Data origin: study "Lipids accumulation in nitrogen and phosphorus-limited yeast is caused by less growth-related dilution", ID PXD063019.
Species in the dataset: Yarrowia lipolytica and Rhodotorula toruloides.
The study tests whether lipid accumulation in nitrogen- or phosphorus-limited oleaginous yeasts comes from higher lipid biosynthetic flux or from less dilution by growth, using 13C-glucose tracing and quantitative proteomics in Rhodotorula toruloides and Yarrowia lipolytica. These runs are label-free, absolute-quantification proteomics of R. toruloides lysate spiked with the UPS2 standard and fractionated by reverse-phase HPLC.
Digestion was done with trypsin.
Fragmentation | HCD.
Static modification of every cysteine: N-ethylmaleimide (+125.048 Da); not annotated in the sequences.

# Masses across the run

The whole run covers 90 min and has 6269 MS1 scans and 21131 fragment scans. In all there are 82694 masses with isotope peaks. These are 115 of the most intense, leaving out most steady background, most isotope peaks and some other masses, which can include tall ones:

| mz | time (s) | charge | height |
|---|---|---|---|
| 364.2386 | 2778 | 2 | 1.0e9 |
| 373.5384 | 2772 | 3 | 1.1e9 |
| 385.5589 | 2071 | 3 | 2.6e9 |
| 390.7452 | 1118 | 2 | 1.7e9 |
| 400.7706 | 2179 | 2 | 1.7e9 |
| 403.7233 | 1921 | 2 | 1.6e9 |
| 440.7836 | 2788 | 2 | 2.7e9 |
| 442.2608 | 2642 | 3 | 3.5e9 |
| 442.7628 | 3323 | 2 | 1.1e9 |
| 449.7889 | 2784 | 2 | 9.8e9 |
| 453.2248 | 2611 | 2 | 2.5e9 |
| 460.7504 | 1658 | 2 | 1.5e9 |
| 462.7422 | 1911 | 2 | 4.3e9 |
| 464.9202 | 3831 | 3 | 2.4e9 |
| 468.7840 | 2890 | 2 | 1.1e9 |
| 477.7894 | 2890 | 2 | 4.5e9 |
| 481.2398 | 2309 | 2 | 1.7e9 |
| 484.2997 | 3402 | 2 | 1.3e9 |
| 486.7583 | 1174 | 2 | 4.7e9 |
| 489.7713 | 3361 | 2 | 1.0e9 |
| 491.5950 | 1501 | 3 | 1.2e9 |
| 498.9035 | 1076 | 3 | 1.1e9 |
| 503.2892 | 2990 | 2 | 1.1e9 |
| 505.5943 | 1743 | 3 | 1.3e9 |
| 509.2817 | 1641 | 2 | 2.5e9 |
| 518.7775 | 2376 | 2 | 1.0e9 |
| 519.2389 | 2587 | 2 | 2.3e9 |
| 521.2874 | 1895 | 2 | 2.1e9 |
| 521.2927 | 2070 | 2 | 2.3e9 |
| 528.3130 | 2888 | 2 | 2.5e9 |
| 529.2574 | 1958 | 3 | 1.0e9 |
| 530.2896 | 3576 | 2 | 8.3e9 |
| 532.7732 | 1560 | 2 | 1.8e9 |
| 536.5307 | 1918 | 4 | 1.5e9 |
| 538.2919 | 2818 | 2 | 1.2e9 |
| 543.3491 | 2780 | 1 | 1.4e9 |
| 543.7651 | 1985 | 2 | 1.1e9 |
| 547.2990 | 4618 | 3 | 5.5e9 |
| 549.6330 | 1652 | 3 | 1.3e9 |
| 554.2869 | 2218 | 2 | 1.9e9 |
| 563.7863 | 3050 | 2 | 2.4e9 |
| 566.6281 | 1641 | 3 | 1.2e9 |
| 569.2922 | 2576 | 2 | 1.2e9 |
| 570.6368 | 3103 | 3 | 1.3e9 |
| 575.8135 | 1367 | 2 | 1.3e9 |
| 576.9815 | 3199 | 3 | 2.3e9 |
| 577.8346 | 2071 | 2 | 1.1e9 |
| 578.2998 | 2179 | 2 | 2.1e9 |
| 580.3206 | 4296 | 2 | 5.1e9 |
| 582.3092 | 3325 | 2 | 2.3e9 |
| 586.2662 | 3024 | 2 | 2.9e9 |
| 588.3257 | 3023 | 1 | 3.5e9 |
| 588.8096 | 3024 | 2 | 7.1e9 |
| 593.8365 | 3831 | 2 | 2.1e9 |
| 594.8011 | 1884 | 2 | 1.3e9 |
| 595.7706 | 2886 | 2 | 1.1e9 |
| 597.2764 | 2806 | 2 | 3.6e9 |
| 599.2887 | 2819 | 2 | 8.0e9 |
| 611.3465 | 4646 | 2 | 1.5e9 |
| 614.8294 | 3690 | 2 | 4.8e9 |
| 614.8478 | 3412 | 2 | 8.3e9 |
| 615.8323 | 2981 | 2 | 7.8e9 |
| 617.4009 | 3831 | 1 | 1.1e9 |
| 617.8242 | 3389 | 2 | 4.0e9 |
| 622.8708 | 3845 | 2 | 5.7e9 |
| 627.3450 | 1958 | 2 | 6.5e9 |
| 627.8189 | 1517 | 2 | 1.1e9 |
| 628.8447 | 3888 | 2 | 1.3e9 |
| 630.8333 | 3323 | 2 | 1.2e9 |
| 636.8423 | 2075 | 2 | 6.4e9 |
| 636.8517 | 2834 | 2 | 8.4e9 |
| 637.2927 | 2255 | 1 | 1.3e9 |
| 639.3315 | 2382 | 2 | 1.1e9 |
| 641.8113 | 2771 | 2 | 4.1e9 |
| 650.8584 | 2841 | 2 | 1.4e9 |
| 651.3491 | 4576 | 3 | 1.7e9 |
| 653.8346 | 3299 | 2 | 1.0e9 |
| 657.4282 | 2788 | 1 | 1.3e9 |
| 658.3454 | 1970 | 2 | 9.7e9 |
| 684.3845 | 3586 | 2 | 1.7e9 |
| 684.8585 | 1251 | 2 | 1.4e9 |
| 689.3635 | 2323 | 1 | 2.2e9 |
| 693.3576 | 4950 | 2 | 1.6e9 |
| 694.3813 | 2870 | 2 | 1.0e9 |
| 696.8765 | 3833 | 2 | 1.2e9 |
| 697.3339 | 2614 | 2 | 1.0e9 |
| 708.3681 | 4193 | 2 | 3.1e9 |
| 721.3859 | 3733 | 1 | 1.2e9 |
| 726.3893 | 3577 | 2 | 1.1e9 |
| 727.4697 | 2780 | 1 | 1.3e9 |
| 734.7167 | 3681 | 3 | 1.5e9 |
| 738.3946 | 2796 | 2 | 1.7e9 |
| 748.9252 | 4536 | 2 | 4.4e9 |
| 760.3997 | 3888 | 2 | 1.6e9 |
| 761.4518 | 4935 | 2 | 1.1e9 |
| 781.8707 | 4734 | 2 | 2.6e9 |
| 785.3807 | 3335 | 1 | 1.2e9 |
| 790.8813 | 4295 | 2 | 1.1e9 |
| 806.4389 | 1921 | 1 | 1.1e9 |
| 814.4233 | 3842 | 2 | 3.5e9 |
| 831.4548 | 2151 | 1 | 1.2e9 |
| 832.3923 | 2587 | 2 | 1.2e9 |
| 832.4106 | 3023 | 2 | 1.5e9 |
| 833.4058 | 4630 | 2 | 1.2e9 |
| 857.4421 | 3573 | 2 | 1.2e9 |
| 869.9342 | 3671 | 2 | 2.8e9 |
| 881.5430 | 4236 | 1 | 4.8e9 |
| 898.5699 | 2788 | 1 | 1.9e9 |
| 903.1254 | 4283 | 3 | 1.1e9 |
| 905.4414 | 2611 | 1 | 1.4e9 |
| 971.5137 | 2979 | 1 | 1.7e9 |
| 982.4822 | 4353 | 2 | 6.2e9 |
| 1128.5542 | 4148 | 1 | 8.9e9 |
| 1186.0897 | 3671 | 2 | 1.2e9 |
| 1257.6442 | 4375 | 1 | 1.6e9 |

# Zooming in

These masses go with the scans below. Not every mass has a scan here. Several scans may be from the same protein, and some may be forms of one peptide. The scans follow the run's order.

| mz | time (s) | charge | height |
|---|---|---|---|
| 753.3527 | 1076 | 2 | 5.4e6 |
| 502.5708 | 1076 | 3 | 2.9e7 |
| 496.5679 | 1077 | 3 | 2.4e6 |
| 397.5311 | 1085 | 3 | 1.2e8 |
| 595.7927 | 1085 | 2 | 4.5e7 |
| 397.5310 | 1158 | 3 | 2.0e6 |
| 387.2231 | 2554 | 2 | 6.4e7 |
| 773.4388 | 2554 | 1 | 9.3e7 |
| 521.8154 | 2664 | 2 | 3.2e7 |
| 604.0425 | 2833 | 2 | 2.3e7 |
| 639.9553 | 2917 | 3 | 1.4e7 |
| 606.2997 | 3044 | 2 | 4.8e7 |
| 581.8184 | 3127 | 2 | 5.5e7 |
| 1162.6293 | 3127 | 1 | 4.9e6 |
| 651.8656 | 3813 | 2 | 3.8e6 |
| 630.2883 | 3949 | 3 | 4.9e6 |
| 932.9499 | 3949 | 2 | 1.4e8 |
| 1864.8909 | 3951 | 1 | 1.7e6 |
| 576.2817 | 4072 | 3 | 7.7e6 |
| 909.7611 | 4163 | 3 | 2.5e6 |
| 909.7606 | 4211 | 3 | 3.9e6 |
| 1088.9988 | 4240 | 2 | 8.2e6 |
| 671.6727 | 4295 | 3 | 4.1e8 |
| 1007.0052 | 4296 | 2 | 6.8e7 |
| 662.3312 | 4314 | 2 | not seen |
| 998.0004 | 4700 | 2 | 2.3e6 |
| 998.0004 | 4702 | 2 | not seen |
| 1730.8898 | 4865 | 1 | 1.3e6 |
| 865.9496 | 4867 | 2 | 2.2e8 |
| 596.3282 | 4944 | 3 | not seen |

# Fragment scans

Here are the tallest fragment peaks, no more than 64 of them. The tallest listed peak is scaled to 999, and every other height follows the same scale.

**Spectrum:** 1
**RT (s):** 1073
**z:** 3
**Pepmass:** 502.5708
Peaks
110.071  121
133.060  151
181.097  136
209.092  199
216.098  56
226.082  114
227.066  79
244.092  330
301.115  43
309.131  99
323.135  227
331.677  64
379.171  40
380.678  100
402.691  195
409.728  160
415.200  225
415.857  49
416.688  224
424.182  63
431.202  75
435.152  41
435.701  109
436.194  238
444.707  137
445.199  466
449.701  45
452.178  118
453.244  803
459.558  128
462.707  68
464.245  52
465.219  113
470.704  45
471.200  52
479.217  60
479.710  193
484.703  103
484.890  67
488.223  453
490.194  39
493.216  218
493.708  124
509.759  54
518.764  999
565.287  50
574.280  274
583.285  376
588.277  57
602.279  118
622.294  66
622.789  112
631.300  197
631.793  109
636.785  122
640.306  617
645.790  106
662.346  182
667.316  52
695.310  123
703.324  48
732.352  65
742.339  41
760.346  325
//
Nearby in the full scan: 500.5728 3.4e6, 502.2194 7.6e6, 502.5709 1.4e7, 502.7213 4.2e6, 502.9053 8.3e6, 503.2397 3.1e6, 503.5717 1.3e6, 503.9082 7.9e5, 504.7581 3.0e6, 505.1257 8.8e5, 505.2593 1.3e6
Interpreted peaks: [(464.245, "y4"), (662.346, "y6 +PT"), (331.677, "y6^2+"), (409.728, "y7^2+ +R"), (453.244, "y8^2+ +S"), (518.764, "y9^2+ +M"), (583.285, "y10^2+ +E"), (640.306, "y11^2+ +N"), (459.558, "y12^3+ +P"), (509.759, "y9-H2O^2+"), (574.280, "y10-H2O^2+"), (631.300, "y11-H2O^2+"), (631.793, "y11-NH3^2+"), (209.092, "b2-H2O"), (323.135, "b3-H2O"), (452.178, "b4-H2O"), (216.098, "internal NE-CO"), (226.082, "internal NE-H2O"), (244.092, "internal NE")]
First choice: EPNEMSRPTTSTR, 0.99
Source protein: Fatty acid synthase subunit alpha (FGENESH: predicted gene_1.360, A0A0K3C4G6)

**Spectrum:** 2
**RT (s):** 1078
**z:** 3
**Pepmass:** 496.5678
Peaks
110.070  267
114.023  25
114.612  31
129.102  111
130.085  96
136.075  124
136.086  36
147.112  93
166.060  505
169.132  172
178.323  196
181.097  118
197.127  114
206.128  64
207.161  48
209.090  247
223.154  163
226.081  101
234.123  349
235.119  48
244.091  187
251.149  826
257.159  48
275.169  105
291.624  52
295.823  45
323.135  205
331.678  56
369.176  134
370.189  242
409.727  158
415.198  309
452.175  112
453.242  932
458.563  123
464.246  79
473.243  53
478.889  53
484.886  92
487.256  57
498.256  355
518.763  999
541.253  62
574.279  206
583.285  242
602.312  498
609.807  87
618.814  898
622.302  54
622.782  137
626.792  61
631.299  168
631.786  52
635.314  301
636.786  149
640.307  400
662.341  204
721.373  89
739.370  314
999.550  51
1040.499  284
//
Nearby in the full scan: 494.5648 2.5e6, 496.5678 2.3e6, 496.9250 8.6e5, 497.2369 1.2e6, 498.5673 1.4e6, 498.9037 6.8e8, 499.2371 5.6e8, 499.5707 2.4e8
Compared with scan 1, the neutral mass is about 18.01 Da lighter. Shared peaks include scan 1's y4, y6, y6^2+, y7^2+, y8^2+, y9^2+, y10^2+ and y11^2+.
Interpreted peaks: [(464.246, "y4"), (662.341, "y6 +PT"), (331.678, "y6^2+"), (409.727, "y7^2+ +R"), (453.242, "y8^2+ +S"), (518.763, "y9^2+ +M"), (583.285, "y10^2+ +E"), (640.307, "y11^2+ +N"), (209.090, "b2 +(pyro)-EP"), (323.135, "b3 +N"), (452.175, "b4 +E"), (574.279, "y10-H2O^2+"), (631.299, "y11-H2O^2+"), (181.097, "a2")]
First choice: (pyro)-EPNEMSRPTTSTR, 0.70; none of these, 0.30
Source protein: Fatty acid synthase subunit alpha (FGENESH: predicted gene_1.360, A0A0K3C4G6), if the peptide is right

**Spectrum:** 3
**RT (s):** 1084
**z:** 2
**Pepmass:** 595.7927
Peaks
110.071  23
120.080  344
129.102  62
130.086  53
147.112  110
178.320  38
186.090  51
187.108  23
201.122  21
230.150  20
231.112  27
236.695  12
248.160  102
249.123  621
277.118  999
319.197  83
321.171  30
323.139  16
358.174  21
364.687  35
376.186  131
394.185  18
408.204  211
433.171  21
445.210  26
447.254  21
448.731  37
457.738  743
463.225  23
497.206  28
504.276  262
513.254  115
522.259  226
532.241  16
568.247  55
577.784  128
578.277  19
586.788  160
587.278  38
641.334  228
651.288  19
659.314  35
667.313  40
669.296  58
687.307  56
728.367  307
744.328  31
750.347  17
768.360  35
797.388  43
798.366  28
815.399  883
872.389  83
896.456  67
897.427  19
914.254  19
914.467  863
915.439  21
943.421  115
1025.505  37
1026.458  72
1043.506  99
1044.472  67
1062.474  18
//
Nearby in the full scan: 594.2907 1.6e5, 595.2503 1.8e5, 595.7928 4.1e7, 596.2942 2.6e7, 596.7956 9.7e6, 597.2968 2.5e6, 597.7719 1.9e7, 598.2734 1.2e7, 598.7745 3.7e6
Interpreted peaks: [(147.112, "y1 +K"), (248.160, "y2 +T"), (319.197, "y3 +A"), (447.254, "y4 +Q"), (504.276, "y5 +G"), (641.334, "y6 +H"), (321.171, "y6^2+"), (728.367, "y7 +S"), (364.687, "y7^2+"), (815.399, "y8 +S"), (408.204, "y8^2+"), (914.467, "y9 +V"), (457.738, "y9^2+"), (1043.506, "y10 +E"), (522.259, "y10^2+"), (277.118, "b2 +FE"), (376.186, "b3 +V"), (687.307, "b6 +SSH"), (744.328, "b7 +G"), (872.389, "b8 +Q"), (943.421, "b9 +A"), (1044.472, "b10 +T"), (129.102, "y1-H2O"), (130.086, "y1-NH3"), (230.150, "y2-H2O"), (797.388, "y8-H2O"), (798.366, "y8-NH3"), (896.456, "y9-H2O"), (448.731, "y9-H2O^2+"), (1025.505, "y10-H2O"), (513.254, "y10-H2O^2+"), (358.174, "b3-H2O"), (445.210, "b4-H2O"), (532.241, "b5-H2O"), (669.296, "b6-H2O"), (1026.458, "b10-H2O"), (249.123, "a2"), (659.314, "a6"), (586.788, "prec-H2O^2+"), (587.278, "prec-NH3^2+"), (187.108, "internal VS"), (394.185, "internal HGQA"), (110.071, "imm. H"), (120.080, "imm. F")]
First choice: FEVSSHGQATK, 0.99
Source protein: Fatty acid synthase subunit alpha (FGENESH: predicted gene_1.360, A0A0K3C4G6)

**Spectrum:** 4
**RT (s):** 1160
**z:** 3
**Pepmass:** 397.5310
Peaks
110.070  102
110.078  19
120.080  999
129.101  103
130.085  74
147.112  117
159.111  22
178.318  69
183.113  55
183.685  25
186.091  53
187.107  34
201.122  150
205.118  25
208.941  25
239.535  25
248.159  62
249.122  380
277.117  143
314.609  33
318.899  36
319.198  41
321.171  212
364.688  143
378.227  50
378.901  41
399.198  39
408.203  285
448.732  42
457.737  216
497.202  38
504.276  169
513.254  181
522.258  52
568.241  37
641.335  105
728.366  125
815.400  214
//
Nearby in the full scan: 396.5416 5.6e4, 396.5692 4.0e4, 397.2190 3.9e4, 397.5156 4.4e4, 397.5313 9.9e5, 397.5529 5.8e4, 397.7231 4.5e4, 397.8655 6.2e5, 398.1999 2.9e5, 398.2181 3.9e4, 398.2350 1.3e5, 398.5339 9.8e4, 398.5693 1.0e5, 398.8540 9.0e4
The same neutral mass as scan 3, at another charge. Shared peaks include that scan's y6, y6^2+, y7, y7^2+, y8, y8^2+, y9^2+ and y10^2+.
Interpreted peaks: [(147.112, "y1 +K"), (248.159, "y2 +T"), (319.198, "y3 +A"), (504.276, "y5 +GQ"), (641.335, "y6 +H"), (321.171, "y6^2+"), (728.366, "y7 +S"), (364.688, "y7^2+"), (815.400, "y8 +S"), (408.203, "y8^2+"), (457.737, "y9^2+ +V"), (522.258, "y10^2+ +E"), (277.117, "b2 +FE"), (129.101, "y1-H2O"), (130.085, "y1-NH3"), (399.198, "y8-H2O^2+"), (448.732, "y9-H2O^2+"), (513.254, "y10-H2O^2+"), (249.122, "a2"), (159.111, "internal VS-CO"), (187.107, "internal VS"), (110.070, "imm. H"), (120.080, "imm. F")]
First choice: FEVSSHGQATK, 0.99
Source protein: Fatty acid synthase subunit alpha (FGENESH: predicted gene_1.360, A0A0K3C4G6)

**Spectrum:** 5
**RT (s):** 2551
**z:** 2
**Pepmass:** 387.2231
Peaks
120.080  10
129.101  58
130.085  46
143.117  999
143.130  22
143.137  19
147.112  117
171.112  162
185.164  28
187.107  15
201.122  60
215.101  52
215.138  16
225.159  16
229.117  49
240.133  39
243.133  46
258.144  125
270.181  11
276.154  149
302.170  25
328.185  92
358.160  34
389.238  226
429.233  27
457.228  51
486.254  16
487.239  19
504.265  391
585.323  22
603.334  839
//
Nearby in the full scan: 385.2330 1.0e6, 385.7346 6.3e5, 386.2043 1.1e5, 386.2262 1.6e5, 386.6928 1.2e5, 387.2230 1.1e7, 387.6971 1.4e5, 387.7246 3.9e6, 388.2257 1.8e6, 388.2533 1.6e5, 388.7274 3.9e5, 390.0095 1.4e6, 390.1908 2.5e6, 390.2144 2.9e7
Interpreted peaks: [(147.112, "y1 +K"), (276.154, "y2 +E"), (389.238, "y3 +L"), (504.265, "y4 +D"), (603.334, "y5 +V"), (302.170, "y5^2+"), (171.112, "b2 +GL"), (270.181, "b3 +V"), (129.101, "y1-H2O"), (130.085, "y1-NH3"), (258.144, "y2-H2O"), (486.254, "y4-H2O"), (487.239, "y4-NH3"), (585.323, "y5-H2O"), (143.117, "a2"), (187.107, "internal VD-CO"), (201.122, "internal DL-CO"), (215.101, "internal VD"), (215.138, "internal LE-CO"), (229.117, "internal DL"), (243.133, "internal LE"), (328.185, "internal LVD"), (358.160, "internal DLE"), (457.228, "internal VDLE")]
First choice: GLVDLEK, 0.90
Source protein: Fatty acid synthase subunit alpha (FGENESH: predicted gene_1.360, A0A0K3C4G6)

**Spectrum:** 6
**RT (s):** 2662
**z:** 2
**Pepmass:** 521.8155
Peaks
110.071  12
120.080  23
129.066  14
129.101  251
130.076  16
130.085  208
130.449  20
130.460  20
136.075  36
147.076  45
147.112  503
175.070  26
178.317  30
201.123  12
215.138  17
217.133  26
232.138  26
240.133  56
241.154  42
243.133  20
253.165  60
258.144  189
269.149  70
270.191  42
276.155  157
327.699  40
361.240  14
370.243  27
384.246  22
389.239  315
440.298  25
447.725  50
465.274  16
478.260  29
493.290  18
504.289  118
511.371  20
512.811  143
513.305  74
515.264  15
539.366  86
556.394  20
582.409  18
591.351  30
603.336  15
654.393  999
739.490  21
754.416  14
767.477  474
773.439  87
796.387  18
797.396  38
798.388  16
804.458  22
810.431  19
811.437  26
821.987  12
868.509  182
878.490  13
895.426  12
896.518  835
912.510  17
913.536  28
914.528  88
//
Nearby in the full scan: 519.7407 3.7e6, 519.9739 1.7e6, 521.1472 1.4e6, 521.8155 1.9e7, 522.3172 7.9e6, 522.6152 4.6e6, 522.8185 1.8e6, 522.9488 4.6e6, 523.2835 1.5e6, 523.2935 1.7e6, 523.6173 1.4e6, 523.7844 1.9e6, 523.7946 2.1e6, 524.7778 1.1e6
Compared with scan 5, the neutral mass is about 269.18 Da heavier. The peaks in common include scan 5's y1, y2, y3 and y5. Moved by the same mass: scan 5's b2 to 440.298 (b4 here), b3 to 539.366 (b5 here), y4 to 773.439 (y7 here).
Interpreted peaks: [(147.112, "y1 +K"), (276.155, "y2 +E"), (389.239, "y3 +L"), (603.336, "y5 +VD"), (773.439, "y7 +GL"), (465.274, "y8^2+ +R"), (270.191, "b2 +LR"), (440.298, "b4 +GL"), (539.366, "b5 +V"), (654.393, "b6 +D"), (327.699, "b6^2+"), (767.477, "b7 +L"), (384.246, "b7^2+"), (896.518, "b8 +E"), (129.101, "y1-H2O"), (130.085, "y1-NH3"), (258.144, "y2-H2O"), (912.510, "y8-NH3"), (253.165, "b2-NH3"), (511.371, "a5"), (512.811, "prec-H2O^2+"), (513.305, "prec-NH3^2+"), (215.138, "internal LE-CO"), (243.133, "internal LE")]
First choice: LRGLVDLEK, 0.95
Source protein: Fatty acid synthase subunit alpha (FGENESH: predicted gene_1.360, A0A0K3C4G6)

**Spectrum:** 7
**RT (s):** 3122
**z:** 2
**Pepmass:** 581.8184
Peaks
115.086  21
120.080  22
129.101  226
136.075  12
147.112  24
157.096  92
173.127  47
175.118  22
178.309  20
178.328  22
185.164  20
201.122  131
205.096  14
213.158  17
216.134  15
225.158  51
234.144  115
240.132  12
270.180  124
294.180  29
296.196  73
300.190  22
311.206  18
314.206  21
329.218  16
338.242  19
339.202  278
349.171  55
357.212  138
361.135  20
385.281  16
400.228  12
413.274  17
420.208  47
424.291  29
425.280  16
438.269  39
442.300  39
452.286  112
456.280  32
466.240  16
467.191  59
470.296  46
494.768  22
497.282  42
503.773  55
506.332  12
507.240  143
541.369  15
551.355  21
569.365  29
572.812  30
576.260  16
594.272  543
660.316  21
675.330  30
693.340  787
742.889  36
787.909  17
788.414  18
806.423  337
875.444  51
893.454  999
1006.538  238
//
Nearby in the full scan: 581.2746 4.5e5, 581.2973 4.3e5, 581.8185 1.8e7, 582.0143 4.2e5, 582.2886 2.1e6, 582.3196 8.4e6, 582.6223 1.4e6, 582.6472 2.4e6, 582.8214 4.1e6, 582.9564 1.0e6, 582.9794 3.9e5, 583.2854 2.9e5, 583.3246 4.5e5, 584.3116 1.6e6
Interpreted peaks: [(147.112, "y1 +K"), (234.144, "y2 +S"), (349.171, "y3 +D"), (420.208, "y4 +A"), (507.240, "y5 +S"), (594.272, "y6 +S"), (693.340, "y7 +V"), (806.423, "y8 +L"), (893.454, "y9 +S"), (1006.538, "y10 +I"), (503.773, "y10^2+"), (157.096, "b2 +GV"), (270.180, "b3 +I"), (357.212, "b4 +S"), (470.296, "b5 +L"), (569.365, "b6 +V"), (216.134, "y2-H2O"), (576.260, "y6-H2O"), (675.330, "y7-H2O"), (788.414, "y8-H2O"), (875.444, "y9-H2O"), (494.768, "y10-H2O^2+"), (339.202, "b4-H2O"), (452.286, "b5-H2O"), (551.355, "b6-H2O"), (129.101, "a2"), (329.218, "a4"), (442.300, "a5"), (541.369, "a6"), (572.812, "prec-H2O^2+"), (173.127, "internal IS-CO"), (185.164, "internal VI-CO"), (201.122, "internal IS"), (213.158, "internal VI"), (296.196, "internal ISL-H2O"), (300.190, "internal VIS"), (314.206, "internal ISL"), (361.135, "internal SSAD"), (413.274, "internal VISL")]
First choice: GVISLVSSADSK, 0.99
Source protein: Fatty acid synthase subunit alpha (FGENESH: predicted gene_1.360, A0A0K3C4G6)

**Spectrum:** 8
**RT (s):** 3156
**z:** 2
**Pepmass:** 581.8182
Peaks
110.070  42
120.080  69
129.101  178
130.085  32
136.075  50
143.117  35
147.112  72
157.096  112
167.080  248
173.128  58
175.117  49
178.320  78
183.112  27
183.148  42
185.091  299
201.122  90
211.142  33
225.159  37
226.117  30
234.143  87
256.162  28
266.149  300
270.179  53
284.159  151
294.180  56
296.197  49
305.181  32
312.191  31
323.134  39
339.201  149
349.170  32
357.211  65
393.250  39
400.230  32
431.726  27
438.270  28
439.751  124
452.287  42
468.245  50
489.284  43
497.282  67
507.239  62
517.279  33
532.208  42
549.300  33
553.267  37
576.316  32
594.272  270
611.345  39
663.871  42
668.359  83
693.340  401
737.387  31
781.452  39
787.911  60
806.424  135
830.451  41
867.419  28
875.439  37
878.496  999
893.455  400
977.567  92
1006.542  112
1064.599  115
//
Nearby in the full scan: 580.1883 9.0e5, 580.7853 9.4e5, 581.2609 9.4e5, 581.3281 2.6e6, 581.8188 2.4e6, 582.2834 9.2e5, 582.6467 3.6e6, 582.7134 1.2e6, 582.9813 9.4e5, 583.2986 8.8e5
The same precursor as scan 7. Recurring here: that scan's y2, y3, y5, y6, y7, y8, y9 and y10.
Interpreted peaks: [(147.112, "y1 +K"), (234.143, "y2 +S"), (349.170, "y3 +D"), (507.239, "y5 +SA"), (594.272, "y6 +S"), (693.340, "y7 +V"), (806.424, "y8 +L"), (893.455, "y9 +S"), (1006.542, "y10 +I"), (157.096, "b2 +GV"), (270.179, "b3 +I"), (357.211, "b4 +S"), (130.085, "y1-NH3"), (875.439, "y9-H2O"), (339.201, "b4-H2O"), (452.287, "b5-H2O"), (129.101, "a2")]
First choice: GVISLVSSADSK, 0.99
Source protein: Fatty acid synthase subunit alpha (FGENESH: predicted gene_1.360, A0A0K3C4G6)

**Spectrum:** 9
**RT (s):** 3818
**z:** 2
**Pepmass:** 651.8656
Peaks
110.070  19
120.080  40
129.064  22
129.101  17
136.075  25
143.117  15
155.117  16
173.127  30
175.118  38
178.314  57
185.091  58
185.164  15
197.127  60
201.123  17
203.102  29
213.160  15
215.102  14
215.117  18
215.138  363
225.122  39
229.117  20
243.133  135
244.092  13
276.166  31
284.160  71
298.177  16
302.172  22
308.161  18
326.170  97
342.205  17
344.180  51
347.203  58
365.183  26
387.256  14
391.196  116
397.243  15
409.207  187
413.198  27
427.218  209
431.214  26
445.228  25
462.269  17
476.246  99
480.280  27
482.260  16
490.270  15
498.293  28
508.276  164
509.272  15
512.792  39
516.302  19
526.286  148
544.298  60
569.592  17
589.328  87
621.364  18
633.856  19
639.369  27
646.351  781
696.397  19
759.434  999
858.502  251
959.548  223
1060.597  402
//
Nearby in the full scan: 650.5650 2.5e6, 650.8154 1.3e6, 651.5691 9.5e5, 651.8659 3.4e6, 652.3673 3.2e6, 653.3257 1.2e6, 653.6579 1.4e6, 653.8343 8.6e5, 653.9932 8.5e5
Interpreted peaks: [(175.118, "y1 +R"), (276.166, "y2 +T"), (347.203, "y3 +A"), (476.246, "y4 +E"), (589.328, "y5 +I"), (646.351, "y6 +G"), (759.434, "y7 +L"), (858.502, "y8 +V"), (959.548, "y9 +T"), (480.280, "y9^2+"), (1060.597, "y10 +T"), (243.133, "b2 +EI"), (344.180, "b3 +T"), (445.228, "b4 +T"), (544.298, "b5 +V"), (225.122, "b2-H2O"), (326.170, "b3-H2O"), (427.218, "b4-H2O"), (526.286, "b5-H2O"), (639.369, "b6-H2O"), (696.397, "b7-H2O"), (215.138, "a2"), (516.302, "a5"), (173.127, "internal TV-CO"), (185.091, "internal TT-H2O"), (185.164, "internal VL-CO"), (201.123, "internal TV"), (203.102, "internal TT"), (213.160, "internal VL"), (284.160, "internal TTV-H2O"), (302.172, "internal TTV")]
First choice: EITTVLGIEATR, 0.99
Source protein: uracil phosphoribosyltransferase (RHTO0S_16e04940g, A0A061BE59)

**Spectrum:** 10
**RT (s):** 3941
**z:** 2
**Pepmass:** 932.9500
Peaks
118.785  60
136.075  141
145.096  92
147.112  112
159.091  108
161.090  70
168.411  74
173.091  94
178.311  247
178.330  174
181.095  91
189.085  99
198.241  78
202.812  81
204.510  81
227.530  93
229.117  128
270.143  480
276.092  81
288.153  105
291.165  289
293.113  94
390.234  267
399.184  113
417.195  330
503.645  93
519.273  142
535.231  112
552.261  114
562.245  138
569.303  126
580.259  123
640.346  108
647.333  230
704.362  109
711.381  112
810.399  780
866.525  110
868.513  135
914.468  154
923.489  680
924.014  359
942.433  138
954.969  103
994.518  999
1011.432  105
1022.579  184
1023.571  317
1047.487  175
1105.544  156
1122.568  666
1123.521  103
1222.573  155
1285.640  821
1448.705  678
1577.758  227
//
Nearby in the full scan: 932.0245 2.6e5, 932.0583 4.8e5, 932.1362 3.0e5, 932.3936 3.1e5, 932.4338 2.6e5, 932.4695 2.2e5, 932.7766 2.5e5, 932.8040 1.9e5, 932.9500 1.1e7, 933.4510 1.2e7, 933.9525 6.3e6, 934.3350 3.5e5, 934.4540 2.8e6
Interpreted peaks: [(147.112, "y1 +K"), (291.165, "y3 +GS"), (390.234, "y4 +V"), (519.273, "y5 +E"), (647.333, "y6 +Q"), (810.399, "y7 +Y"), (923.489, "y8 +I"), (994.518, "y9 +A"), (1122.568, "y10 +Q"), (1285.640, "y11 +Y"), (1448.705, "y12 +Y"), (1577.758, "y13 +E"), (189.085, "b2 +ST"), (288.153, "b3 +V"), (417.195, "b4 +E"), (580.259, "b5 +Y"), (942.433, "b8 +YQA"), (1105.544, "y10-NH3"), (270.143, "b3-H2O"), (399.184, "b4-H2O"), (562.245, "b5-H2O"), (161.090, "a2"), (552.261, "a5"), (229.117, "internal VE"), (293.113, "internal EY"), (136.075, "imm. Y")]
First choice: STVEYYQAIYQEVGSK, 0.99
Source protein: Fatty acid synthase subunit alpha (FGENESH: predicted gene_1.360, A0A0K3C4G6)

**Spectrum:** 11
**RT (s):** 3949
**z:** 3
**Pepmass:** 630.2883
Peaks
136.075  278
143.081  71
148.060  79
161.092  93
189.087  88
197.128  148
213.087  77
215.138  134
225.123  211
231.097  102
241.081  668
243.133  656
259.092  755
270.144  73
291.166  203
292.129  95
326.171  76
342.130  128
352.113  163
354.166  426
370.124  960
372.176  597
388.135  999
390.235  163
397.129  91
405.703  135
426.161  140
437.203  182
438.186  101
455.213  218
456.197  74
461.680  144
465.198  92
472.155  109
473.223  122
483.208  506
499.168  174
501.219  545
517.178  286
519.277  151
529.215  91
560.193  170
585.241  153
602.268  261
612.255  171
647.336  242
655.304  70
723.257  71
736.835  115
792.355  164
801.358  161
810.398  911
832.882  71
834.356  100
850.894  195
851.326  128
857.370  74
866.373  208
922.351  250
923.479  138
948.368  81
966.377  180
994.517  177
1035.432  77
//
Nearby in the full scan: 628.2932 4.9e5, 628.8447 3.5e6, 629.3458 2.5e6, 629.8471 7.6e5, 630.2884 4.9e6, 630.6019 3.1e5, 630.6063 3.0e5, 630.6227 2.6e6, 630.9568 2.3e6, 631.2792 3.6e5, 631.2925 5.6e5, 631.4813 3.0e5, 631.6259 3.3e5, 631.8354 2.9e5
Interpreted peaks: no assignments
First choice: no confident match

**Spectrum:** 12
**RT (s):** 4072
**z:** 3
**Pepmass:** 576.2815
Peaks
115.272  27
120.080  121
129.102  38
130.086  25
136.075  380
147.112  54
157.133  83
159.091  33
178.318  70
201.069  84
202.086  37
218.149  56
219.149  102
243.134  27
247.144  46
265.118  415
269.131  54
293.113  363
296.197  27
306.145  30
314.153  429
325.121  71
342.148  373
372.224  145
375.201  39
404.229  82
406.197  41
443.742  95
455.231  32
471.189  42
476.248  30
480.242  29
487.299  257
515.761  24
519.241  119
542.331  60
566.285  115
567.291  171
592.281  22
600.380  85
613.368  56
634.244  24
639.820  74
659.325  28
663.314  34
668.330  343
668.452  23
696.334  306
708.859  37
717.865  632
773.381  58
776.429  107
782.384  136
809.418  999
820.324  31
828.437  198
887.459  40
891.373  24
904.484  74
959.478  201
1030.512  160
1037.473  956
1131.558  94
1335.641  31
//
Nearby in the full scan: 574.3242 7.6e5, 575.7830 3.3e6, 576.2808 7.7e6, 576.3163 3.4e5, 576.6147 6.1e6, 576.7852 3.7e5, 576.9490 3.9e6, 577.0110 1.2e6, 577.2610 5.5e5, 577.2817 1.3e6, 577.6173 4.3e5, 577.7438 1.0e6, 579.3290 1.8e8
Interpreted peaks: [(147.112, "y1 +K"), (487.299, "y4 +PSR"), (600.380, "y5 +L"), (828.437, "y6 +C"), (959.478, "y7 +M"), (480.242, "y7^2+"), (1030.512, "y8 +A"), (515.761, "y8^2+"), (1131.558, "y9 +T"), (566.285, "y9^2+"), (639.820, "y10^2+ +F"), (1335.641, "y11 +G"), (668.330, "y11^2+"), (717.865, "y12^2+ +V"), (782.384, "y13^2+ +E"), (293.113, "b2 +YE"), (129.102, "y1-H2O"), (130.086, "y1-NH3"), (659.325, "y11-H2O^2+"), (708.859, "y12-H2O^2+"), (773.381, "y13-H2O^2+"), (265.118, "a2"), (306.145, "internal GFT"), (120.080, "imm. F"), (136.075, "imm. Y")]
First choice: YEVGFTAMCLPSRK, 0.99
Source protein: Fatty acid synthase subunit alpha (FGENESH: predicted gene_1.360, A0A0K3C4G6)
Probable second peptide in the scan: ICLEYWAK, charge 2, m/z 575.78; its peaks: y2 218.149, b2 342.148, y3 404.229, b3 455.231, y4 567.291, y5 696.334, y6 809.418, y7 1037.473

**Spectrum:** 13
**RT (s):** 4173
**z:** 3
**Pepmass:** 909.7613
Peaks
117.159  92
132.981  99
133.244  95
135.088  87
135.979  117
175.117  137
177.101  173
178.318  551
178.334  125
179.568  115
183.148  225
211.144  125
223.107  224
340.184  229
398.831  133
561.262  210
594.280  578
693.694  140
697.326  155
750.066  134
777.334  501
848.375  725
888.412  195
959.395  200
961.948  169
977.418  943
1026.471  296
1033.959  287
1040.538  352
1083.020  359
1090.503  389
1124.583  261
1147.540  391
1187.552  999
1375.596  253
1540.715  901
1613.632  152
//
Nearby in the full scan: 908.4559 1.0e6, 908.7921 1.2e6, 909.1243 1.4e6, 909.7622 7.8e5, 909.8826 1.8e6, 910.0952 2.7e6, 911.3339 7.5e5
Interpreted peaks: [(175.117, "y1 +R"), (561.262, "y5"), (777.334, "y7 +SE"), (848.375, "y8 +A"), (977.418, "y9 +E"), (1090.503, "y10 +I"), (1187.552, "y11 +P"), (594.280, "y11^2+"), (961.948, "y17^2+"), (1026.471, "y18^2+ +E"), (1083.020, "y19^2+ +I"), (1147.540, "y20^2+ +E"), (1540.715, "b13"), (959.395, "y9-H2O"), (177.101, "a2"), (183.148, "internal PI-CO"), (211.144, "internal PI"), (340.184, "internal LEP")]
First choice: GFTQEIEIQHDLEPIEASEEDAAR, 0.90
Source protein: Fatty acid synthase subunit alpha (FGENESH: predicted gene_1.360, A0A0K3C4G6)

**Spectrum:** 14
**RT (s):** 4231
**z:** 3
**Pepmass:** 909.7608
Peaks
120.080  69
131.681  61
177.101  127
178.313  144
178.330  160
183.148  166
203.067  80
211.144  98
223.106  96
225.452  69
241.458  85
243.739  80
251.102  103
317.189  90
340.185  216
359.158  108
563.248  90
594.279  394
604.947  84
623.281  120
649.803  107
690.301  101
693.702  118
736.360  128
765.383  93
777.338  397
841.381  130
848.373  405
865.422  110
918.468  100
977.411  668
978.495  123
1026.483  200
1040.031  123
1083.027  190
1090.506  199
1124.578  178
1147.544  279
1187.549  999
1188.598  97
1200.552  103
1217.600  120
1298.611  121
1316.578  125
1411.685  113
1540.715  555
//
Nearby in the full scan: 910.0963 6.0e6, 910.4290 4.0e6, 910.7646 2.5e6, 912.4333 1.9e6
The same precursor as scan 13. Recurring here: scan 13's y8, y9, y10, y11, y11^2+, y18^2+, y19^2+ and y20^2+.
Interpreted peaks: [(317.189, "y3 +AAR"), (690.301, "y6 +EED"), (777.338, "y7 +S"), (848.373, "y8 +A"), (977.411, "y9 +E"), (1090.506, "y10 +I"), (1187.549, "y11 +P"), (594.279, "y11^2+"), (1316.578, "y12 +E"), (841.381, "y15^2+ +HDL"), (1026.483, "y18^2+ +EIQ"), (1083.027, "y19^2+ +I"), (1147.544, "y20^2+ +E"), (563.248, "b5"), (918.468, "b8 +IEI"), (1298.611, "b11 +QHD"), (649.803, "b11^2+"), (1411.685, "b12 +L"), (1540.715, "b13 +E"), (177.101, "a2"), (183.148, "internal PI-CO"), (211.144, "internal PI"), (340.185, "internal LEP"), (359.158, "internal TQE"), (120.080, "imm. F")]
First choice: GFTQEIEIQHDLEPIEASEEDAAR, 0.99
Source protein: Fatty acid synthase subunit alpha (FGENESH: predicted gene_1.360, A0A0K3C4G6)

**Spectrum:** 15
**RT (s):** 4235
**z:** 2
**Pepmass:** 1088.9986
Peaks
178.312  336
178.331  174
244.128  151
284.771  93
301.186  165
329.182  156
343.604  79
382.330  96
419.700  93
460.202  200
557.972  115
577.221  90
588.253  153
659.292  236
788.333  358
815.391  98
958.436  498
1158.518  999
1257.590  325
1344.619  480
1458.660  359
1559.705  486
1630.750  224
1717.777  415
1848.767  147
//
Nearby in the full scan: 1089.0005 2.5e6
Interpreted peaks: [(460.202, "y3 +GCR"), (588.253, "y4 +Q"), (659.292, "y5 +A"), (788.333, "y6 +E"), (958.436, "y8 +GI"), (1158.518, "y10 +AE"), (1257.590, "y11 +V"), (1344.619, "y12 +S"), (1458.660, "y13 +N"), (1559.705, "y14 +T"), (1630.750, "y15 +A"), (329.182, "b4"), (301.186, "a4")]
First choice: GTGLMSATNSVAEGIEAQGCR, 0.99
Source protein: Fatty acid synthase subunit alpha (FGENESH: predicted gene_1.360, A0A0K3C4G6)

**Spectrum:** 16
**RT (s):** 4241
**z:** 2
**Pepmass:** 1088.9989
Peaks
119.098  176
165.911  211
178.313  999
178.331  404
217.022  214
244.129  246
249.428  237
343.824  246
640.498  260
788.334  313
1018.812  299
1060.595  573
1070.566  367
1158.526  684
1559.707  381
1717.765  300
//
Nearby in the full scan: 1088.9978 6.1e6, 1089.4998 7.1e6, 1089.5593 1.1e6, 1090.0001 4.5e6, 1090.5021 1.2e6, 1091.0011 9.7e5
The same precursor as scan 15 and at about the same time. The peaks in common include scan 15's y6, y10 and y14.
Interpreted peaks: [(788.334, "y6"), (1158.526, "y10"), (1559.707, "y14"), (1717.765, "y16 +SA")]
First choice: GTGLMSATNSVAEGIEAQGCR, 0.60; none of these, 0.40
Source protein: Fatty acid synthase subunit alpha (FGENESH: predicted gene_1.360, A0A0K3C4G6), if the peptide is right

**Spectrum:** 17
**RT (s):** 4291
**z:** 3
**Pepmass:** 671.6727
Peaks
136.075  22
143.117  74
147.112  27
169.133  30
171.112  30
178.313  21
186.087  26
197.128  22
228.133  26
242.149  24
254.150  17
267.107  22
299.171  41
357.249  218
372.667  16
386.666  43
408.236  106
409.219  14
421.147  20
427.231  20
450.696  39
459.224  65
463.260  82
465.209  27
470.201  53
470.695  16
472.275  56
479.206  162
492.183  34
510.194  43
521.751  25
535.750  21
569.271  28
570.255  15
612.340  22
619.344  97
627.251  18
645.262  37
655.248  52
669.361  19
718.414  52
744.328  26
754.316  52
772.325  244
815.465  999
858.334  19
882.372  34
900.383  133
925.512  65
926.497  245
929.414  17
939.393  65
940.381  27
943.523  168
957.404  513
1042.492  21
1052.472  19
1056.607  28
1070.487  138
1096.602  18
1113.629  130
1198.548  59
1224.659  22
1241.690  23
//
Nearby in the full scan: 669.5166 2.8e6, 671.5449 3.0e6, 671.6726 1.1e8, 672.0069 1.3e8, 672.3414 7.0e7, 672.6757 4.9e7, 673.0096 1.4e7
Interpreted peaks: [(147.112, "y1 +K"), (357.249, "y3 +PL"), (472.275, "y4 +D"), (619.344, "y5 +F"), (718.414, "y6 +V"), (815.465, "y7 +P"), (408.236, "y7^2+"), (943.523, "y8 +Q"), (1056.607, "y9 +I"), (1113.629, "y10 +G"), (1241.690, "y11 +Q"), (267.107, "b2 +EH"), (510.194, "b5 +GDA"), (772.325, "b7 +YV"), (386.666, "b7^2+"), (900.383, "b8 +Q"), (450.696, "b8^2+"), (957.404, "b9 +G"), (479.206, "b9^2+"), (1070.487, "b10 +I"), (535.750, "b10^2+"), (1198.548, "b11 +Q"), (925.512, "y8-H2O"), (926.497, "y8-NH3"), (463.260, "y8-H2O^2+"), (1096.602, "y10-NH3"), (1224.659, "y11-NH3"), (612.340, "y11-H2O^2+"), (421.147, "b4-H2O"), (492.183, "b5-H2O"), (655.248, "b6-H2O"), (754.316, "b7-H2O"), (882.372, "b8-H2O"), (939.393, "b9-H2O"), (940.381, "b9-NH3"), (470.201, "b9-H2O^2+"), (470.695, "b9-NH3^2+"), (1052.472, "b10-H2O"), (744.328, "a7"), (929.414, "a9"), (1042.492, "a10"), (143.117, "internal GI-CO"), (169.133, "internal PV-CO"), (171.112, "internal GI"), (186.087, "internal QG"), (197.128, "internal PV"), (228.133, "internal VQ"), (242.149, "internal IQ"), (299.171, "internal QGI"), (427.231, "internal QGIQ"), (459.224, "internal PVFD"), (669.361, "internal PVFDPL"), (136.075, "imm. Y")]
First choice: EHGDAYVQGIQPVFDPLK, 0.99
Source protein: Fatty acid synthase subunit alpha (FGENESH: predicted gene_1.360, A0A0K3C4G6)

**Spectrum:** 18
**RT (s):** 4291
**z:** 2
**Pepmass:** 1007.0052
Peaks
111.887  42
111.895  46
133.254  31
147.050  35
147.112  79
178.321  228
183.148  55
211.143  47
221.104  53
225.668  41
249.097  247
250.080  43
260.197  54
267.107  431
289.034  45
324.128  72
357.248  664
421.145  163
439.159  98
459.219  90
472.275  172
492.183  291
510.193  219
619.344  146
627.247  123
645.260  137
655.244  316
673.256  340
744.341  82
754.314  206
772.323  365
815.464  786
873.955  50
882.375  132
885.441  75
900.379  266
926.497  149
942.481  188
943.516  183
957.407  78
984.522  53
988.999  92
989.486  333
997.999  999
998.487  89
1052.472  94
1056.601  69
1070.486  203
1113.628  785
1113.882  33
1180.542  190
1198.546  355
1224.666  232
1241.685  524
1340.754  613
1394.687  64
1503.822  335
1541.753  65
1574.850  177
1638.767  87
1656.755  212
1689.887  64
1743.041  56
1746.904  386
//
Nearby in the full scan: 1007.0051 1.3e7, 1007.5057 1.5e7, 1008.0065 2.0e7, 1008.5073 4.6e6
Same neutral mass as scan 17, in a different charge state and at about the same time. Recurring here: that scan's y3, y4, y5, y7, y8, y9, y10 and y11.
Interpreted peaks: [(147.112, "y1 +K"), (260.197, "y2 +L"), (357.248, "y3 +P"), (472.275, "y4 +D"), (619.344, "y5 +F"), (815.464, "y7 +PV"), (943.516, "y8 +Q"), (1056.601, "y9 +I"), (1113.628, "y10 +G"), (1241.685, "y11 +Q"), (1340.754, "y12 +V"), (1503.822, "y13 +Y"), (1574.850, "y14 +A"), (1689.887, "y15 +D"), (1746.904, "y16 +G"), (873.955, "y16^2+"), (942.481, "y17^2+ +H"), (267.107, "b2 +EH"), (324.128, "b3 +G"), (439.159, "b4 +D"), (510.193, "b5 +A"), (673.256, "b6 +Y"), (772.323, "b7 +V"), (900.379, "b8 +Q"), (957.407, "b9 +G"), (1070.486, "b10 +I"), (1198.546, "b11 +Q"), (1656.755, "b15"), (926.497, "y8-NH3"), (1224.666, "y11-NH3"), (249.097, "b2-H2O"), (421.145, "b4-H2O"), (492.183, "b5-H2O"), (655.244, "b6-H2O"), (754.314, "b7-H2O"), (882.375, "b8-H2O"), (1052.472, "b10-H2O"), (1180.542, "b11-H2O"), (1638.767, "b15-H2O"), (645.260, "a6"), (997.999, "prec-H2O^2+"), (998.487, "prec-NH3^2+"), (183.148, "internal PL-CO"), (211.143, "internal PL"), (459.219, "internal PVFD")]
First choice: EHGDAYVQGIQPVFDPLK, 0.99
Source protein: Fatty acid synthase subunit alpha (FGENESH: predicted gene_1.360, A0A0K3C4G6)

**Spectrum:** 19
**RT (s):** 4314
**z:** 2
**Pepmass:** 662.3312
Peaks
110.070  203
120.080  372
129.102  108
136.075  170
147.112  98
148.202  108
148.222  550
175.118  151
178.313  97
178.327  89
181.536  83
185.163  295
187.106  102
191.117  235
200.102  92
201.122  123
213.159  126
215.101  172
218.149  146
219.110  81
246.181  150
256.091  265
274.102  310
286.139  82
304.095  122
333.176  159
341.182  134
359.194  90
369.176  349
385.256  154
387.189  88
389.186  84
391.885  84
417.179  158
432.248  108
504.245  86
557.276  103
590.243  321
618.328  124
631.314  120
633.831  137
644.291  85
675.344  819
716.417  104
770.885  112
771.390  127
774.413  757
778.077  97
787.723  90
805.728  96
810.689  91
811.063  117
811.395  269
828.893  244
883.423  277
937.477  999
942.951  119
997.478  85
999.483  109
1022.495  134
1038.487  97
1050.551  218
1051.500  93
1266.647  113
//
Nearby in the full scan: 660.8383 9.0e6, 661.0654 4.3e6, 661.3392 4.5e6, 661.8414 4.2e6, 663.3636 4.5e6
Interpreted peaks: [(147.112, "y1 +K"), (218.149, "y2 +A"), (333.176, "y3 +D"), (432.248, "y4 +V"), (618.328, "y5 +W"), (675.344, "y6 +G"), (774.413, "y7 +V"), (937.477, "y8 +Y"), (1050.551, "y9 +L"), (274.102, "b3 +DGT"), (387.189, "b4 +L"), (129.102, "y1-H2O"), (201.122, "y2-NH3"), (256.091, "b3-H2O"), (369.176, "b4-H2O"), (359.194, "a4"), (187.106, "internal VD-CO"), (215.101, "internal VD"), (286.139, "internal VDA"), (136.075, "imm. Y")]
First choice: DGTLYVGWVDAK, 0.99
Source protein: Fatty acid synthase subunit alpha (FGENESH: predicted gene_1.360, A0A0K3C4G6)

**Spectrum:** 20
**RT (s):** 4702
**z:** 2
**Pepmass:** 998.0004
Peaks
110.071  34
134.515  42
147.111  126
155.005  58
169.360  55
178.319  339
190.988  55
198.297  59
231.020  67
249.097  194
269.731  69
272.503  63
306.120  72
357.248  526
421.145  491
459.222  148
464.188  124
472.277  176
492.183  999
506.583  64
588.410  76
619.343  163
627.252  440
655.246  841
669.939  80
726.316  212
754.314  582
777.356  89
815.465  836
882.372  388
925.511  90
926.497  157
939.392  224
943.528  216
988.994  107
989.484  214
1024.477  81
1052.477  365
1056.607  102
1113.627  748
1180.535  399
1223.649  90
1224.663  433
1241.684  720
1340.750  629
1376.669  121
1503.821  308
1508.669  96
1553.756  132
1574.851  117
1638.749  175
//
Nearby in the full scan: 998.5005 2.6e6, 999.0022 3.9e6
Relative to scan 18, this peptide measures about 18.01 Da lighter. The peaks in common include that scan's y7, y8, y9, y10, y11, y12, y13 and y14. Moved by the same mass: that scan's b2 to 249.097, b3 to 306.120, b4 to 421.145, b5 to 492.183, b6 to 655.246.
Interpreted peaks: [(147.111, "y1 +K"), (357.248, "y3 +PL"), (472.277, "y4 +D"), (619.343, "y5 +F"), (815.465, "y7 +PV"), (943.528, "y8 +Q"), (1056.607, "y9 +I"), (1113.627, "y10 +G"), (1241.684, "y11 +Q"), (1340.750, "y12 +V"), (1503.821, "y13 +Y"), (1574.851, "y14 +A"), (249.097, "b2 +(pyro)-EH"), (306.120, "b3 +G"), (421.145, "b4 +D"), (492.183, "b5 +A"), (655.246, "b6 +Y"), (754.314, "b7 +V"), (882.372, "b8 +Q"), (939.392, "b9 +G"), (1052.477, "b10 +I"), (1180.535, "b11 +Q"), (1638.749, "b15"), (925.511, "y8-H2O"), (926.497, "y8-NH3"), (1224.663, "y11-NH3"), (464.188, "a5"), (627.252, "a6"), (726.316, "a7"), (1024.477, "a10"), (988.994, "prec-H2O^2+"), (989.484, "prec-NH3^2+"), (459.222, "internal PVFD"), (110.071, "imm. H")]
First choice: (pyro)-EHGDAYVQGIQPVFDPLK, 0.75; none of these, 0.25
Source protein: Fatty acid synthase subunit alpha (FGENESH: predicted gene_1.360, A0A0K3C4G6), if the peptide is right

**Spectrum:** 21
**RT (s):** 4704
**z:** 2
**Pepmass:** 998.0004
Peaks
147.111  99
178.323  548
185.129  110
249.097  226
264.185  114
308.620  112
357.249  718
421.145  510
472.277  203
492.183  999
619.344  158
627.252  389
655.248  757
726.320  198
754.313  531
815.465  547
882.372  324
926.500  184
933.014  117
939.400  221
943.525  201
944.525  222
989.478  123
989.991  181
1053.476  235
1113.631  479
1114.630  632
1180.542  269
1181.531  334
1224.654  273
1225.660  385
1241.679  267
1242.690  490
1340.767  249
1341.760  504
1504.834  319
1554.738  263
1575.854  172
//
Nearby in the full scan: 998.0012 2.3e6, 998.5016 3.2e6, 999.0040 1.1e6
Relative to scan 18, this peptide measures about 18.01 Da lighter. Recurring here: scan 18's y3, y4, y5, y7, y8, y10, y11 and y12. Moved by the same mass: that scan's b2 to 249.097, b4 to 421.145, b5 to 492.183, b6 to 655.248, b7 to 754.313.
Interpreted peaks: [(147.111, "y1 +K"), (357.249, "y3 +PL"), (472.277, "y4 +D"), (619.344, "y5 +F"), (815.465, "y7 +PV"), (943.525, "y8 +Q"), (1113.631, "y10 +GI"), (1241.679, "y11 +Q"), (1340.767, "y12 +V"), (249.097, "b2 +(pyro)-EH"), (421.145, "b4 +GD"), (492.183, "b5 +A"), (655.248, "b6 +Y"), (754.313, "b7 +V"), (882.372, "b8 +Q"), (939.400, "b9 +G"), (1180.542, "b11 +IQ"), (926.500, "y8-NH3"), (1224.654, "y11-NH3"), (627.252, "a6"), (726.320, "a7"), (989.478, "prec-NH3^2+"), (944.525, "y8 13C"), (1114.630, "y10 13C"), (1225.660, "y11-NH3 13C")]
First choice: (pyro)-EHGDAYVQGIQPVFDPLK, 0.65; none of these, 0.35
Source protein: Fatty acid synthase subunit alpha (FGENESH: predicted gene_1.360, A0A0K3C4G6), if the peptide is right

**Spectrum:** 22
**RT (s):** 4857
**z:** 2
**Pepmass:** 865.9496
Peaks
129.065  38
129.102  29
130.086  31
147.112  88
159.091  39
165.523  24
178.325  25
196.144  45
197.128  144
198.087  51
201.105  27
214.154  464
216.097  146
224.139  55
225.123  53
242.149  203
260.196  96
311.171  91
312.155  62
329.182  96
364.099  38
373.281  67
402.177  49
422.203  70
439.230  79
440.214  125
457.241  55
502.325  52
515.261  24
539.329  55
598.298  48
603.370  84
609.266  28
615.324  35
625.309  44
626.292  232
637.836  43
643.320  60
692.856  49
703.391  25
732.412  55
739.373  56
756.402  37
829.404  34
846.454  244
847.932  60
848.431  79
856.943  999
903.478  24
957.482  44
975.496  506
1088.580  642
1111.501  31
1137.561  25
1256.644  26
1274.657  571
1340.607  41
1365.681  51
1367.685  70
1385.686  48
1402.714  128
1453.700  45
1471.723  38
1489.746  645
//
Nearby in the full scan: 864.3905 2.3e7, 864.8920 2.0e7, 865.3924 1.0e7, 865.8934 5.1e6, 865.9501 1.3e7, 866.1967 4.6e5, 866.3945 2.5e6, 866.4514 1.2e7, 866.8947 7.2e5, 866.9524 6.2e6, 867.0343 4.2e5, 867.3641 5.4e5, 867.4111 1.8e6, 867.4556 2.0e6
Interpreted peaks: [(147.112, "y1 +K"), (260.196, "y2 +L"), (373.281, "y3 +L"), (502.325, "y4 +E"), (603.370, "y5 +T"), (732.412, "y6 +E"), (846.454, "y7 +N"), (975.496, "y8 +E"), (1088.580, "y9 +L"), (1274.657, "y10 +W"), (637.836, "y10^2+"), (1402.714, "y11 +Q"), (1489.746, "y12 +S"), (242.149, "b2 +QI"), (329.182, "b3 +S"), (457.241, "b4 +Q"), (643.320, "b5 +W"), (756.402, "b6 +L"), (129.102, "y1-H2O"), (130.086, "y1-NH3"), (957.482, "y8-H2O"), (1256.644, "y10-H2O"), (1385.686, "y11-NH3"), (692.856, "y11-H2O^2+"), (224.139, "b2-H2O"), (225.123, "b2-NH3"), (311.171, "b3-H2O"), (312.155, "b3-NH3"), (439.230, "b4-H2O"), (440.214, "b4-NH3"), (625.309, "b5-H2O"), (626.292, "b5-NH3"), (739.373, "b6-NH3"), (1111.501, "b9-NH3"), (1340.607, "b11-H2O"), (1453.700, "b12-H2O"), (214.154, "a2"), (615.324, "a5"), (856.943, "prec-H2O^2+"), (198.087, "internal SQ-H2O"), (216.097, "internal SQ"), (402.177, "internal SQW"), (515.261, "internal ISQW"), (159.091, "imm. W")]
First choice: QISQWLENETELLK, 0.99
Source protein: Fatty acid synthase subunit alpha (FGENESH: predicted gene_1.360, A0A0K3C4G6)

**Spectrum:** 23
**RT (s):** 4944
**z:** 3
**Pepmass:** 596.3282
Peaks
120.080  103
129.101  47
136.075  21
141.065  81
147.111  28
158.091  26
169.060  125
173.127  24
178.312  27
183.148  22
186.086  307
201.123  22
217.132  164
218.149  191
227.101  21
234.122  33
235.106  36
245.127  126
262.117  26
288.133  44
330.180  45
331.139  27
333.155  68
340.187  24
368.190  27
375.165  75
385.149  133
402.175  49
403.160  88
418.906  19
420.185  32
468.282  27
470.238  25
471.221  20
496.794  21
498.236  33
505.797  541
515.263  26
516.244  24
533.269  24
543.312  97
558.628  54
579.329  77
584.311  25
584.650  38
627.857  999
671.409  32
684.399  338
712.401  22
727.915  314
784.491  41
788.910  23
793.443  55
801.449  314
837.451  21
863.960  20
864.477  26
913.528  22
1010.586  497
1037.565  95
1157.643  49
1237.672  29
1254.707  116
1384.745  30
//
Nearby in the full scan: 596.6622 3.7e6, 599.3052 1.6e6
Interpreted peaks: [(147.111, "y1 +K"), (218.149, "y2 +A"), (543.312, "y5 +PID"), (671.409, "y6 +K"), (784.491, "y7 +L"), (913.528, "y8 +E"), (1010.586, "y9 +P"), (505.797, "y9^2+"), (1157.643, "y10 +F"), (579.329, "y10^2+"), (1254.707, "y11 +P"), (627.857, "y11^2+"), (684.399, "y12^2+ +L"), (801.449, "y14^2+ +FS"), (186.086, "b2 +AN"), (333.155, "b3 +F"), (420.185, "b4 +S"), (533.269, "b5 +L"), (727.915, "b13^2+"), (129.101, "y1-H2O"), (201.123, "y2-NH3"), (496.794, "y9-H2O^2+"), (1237.672, "y11-NH3"), (169.060, "b2-NH3"), (402.175, "b4-H2O"), (403.160, "b4-NH3"), (515.263, "b5-H2O"), (516.244, "b5-NH3"), (158.091, "a2"), (217.132, "internal PF-CO"), (227.101, "internal PE"), (234.122, "internal NF-CO"), (235.106, "internal FS"), (245.127, "internal PF"), (262.117, "internal NF"), (340.187, "internal PEL"), (468.282, "internal PELK"), (471.221, "internal PFPE"), (712.401, "internal PFPELK"), (120.080, "imm. F")]
First choice: ANFSLPFPELKPIDAK, 0.99
Source protein: Fatty acid synthase subunit alpha (FGENESH: predicted gene_1.360, A0A0K3C4G6)

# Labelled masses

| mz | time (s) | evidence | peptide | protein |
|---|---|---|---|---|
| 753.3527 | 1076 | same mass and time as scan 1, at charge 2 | EPNEMSRPTTSTR | Fatty acid synthase subunit alpha (A0A0K3C4G6) |
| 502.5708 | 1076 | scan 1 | EPNEMSRPTTSTR | Fatty acid synthase subunit alpha (A0A0K3C4G6) |
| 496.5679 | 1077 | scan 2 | (pyro)-EPNEMSRPTTSTR (uncertain) | Fatty acid synthase subunit alpha (A0A0K3C4G6), if the peptide is right |
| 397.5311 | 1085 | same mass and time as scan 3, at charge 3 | FEVSSHGQATK | Fatty acid synthase subunit alpha (A0A0K3C4G6) |
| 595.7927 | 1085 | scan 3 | FEVSSHGQATK | Fatty acid synthase subunit alpha (A0A0K3C4G6) |
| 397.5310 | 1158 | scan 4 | FEVSSHGQATK | Fatty acid synthase subunit alpha (A0A0K3C4G6) |
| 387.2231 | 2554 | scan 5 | GLVDLEK | Fatty acid synthase subunit alpha (A0A0K3C4G6) |
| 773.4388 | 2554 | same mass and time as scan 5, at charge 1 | GLVDLEK | Fatty acid synthase subunit alpha (A0A0K3C4G6) |
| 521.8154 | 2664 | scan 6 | LRGLVDLEK | Fatty acid synthase subunit alpha (A0A0K3C4G6) |
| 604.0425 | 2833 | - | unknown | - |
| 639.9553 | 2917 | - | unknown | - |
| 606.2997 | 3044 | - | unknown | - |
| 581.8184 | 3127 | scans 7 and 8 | GVISLVSSADSK | Fatty acid synthase subunit alpha (A0A0K3C4G6) |
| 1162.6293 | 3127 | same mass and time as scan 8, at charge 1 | GVISLVSSADSK | Fatty acid synthase subunit alpha (A0A0K3C4G6) |
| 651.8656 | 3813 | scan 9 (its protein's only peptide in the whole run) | EITTVLGIEATR | uracil phosphoribosyltransferase (A0A061BE59) (rests on one peptide) |
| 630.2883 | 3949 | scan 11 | unknown | - |
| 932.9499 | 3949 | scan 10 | STVEYYQAIYQEVGSK | Fatty acid synthase subunit alpha (A0A0K3C4G6) |
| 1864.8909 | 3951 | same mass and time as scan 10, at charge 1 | STVEYYQAIYQEVGSK | Fatty acid synthase subunit alpha (A0A0K3C4G6) |
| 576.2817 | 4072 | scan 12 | YEVGFTAMCLPSRK | Fatty acid synthase subunit alpha (A0A0K3C4G6) |
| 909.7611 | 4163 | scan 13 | GFTQEIEIQHDLEPIEASEEDAAR | Fatty acid synthase subunit alpha (A0A0K3C4G6) |
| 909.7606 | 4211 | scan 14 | GFTQEIEIQHDLEPIEASEEDAAR | Fatty acid synthase subunit alpha (A0A0K3C4G6) |
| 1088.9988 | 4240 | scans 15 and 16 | GTGLMSATNSVAEGIEAQGCR | Fatty acid synthase subunit alpha (A0A0K3C4G6) |
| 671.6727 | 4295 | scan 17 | EHGDAYVQGIQPVFDPLK | Fatty acid synthase subunit alpha (A0A0K3C4G6) |
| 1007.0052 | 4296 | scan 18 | EHGDAYVQGIQPVFDPLK | Fatty acid synthase subunit alpha (A0A0K3C4G6) |
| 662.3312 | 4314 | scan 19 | DGTLYVGWVDAK | Fatty acid synthase subunit alpha (A0A0K3C4G6) |
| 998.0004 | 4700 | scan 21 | (pyro)-EHGDAYVQGIQPVFDPLK (uncertain) | Fatty acid synthase subunit alpha (A0A0K3C4G6), if the peptide is right |
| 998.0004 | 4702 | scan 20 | (pyro)-EHGDAYVQGIQPVFDPLK (uncertain) | Fatty acid synthase subunit alpha (A0A0K3C4G6), if the peptide is right |
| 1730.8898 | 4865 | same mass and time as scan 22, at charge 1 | QISQWLENETELLK | Fatty acid synthase subunit alpha (A0A0K3C4G6) |
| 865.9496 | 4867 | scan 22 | QISQWLENETELLK | Fatty acid synthase subunit alpha (A0A0K3C4G6) |
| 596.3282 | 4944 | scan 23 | ANFSLPFPELKPIDAK | Fatty acid synthase subunit alpha (A0A0K3C4G6) |

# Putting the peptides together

- Scans 1, 3, 4, 5, 6, 7, 8, 10, 12, 13, 14, 15, 17, 18, 19, 22 and 23: 13 peptides of Fatty acid synthase subunit alpha (FGENESH: predicted gene_1.360, A0A0K3C4G6). These scans cover residues 201-212, 438-451, 1451-1468, 1768-1783, 1927-1947, 2039-2054, 2060-2068, 2120-2131, 2172-2195, 2412-2424 and 2507-2531 of its 2928 residues. Scans 2, 16, 20 and 21 may belong here too.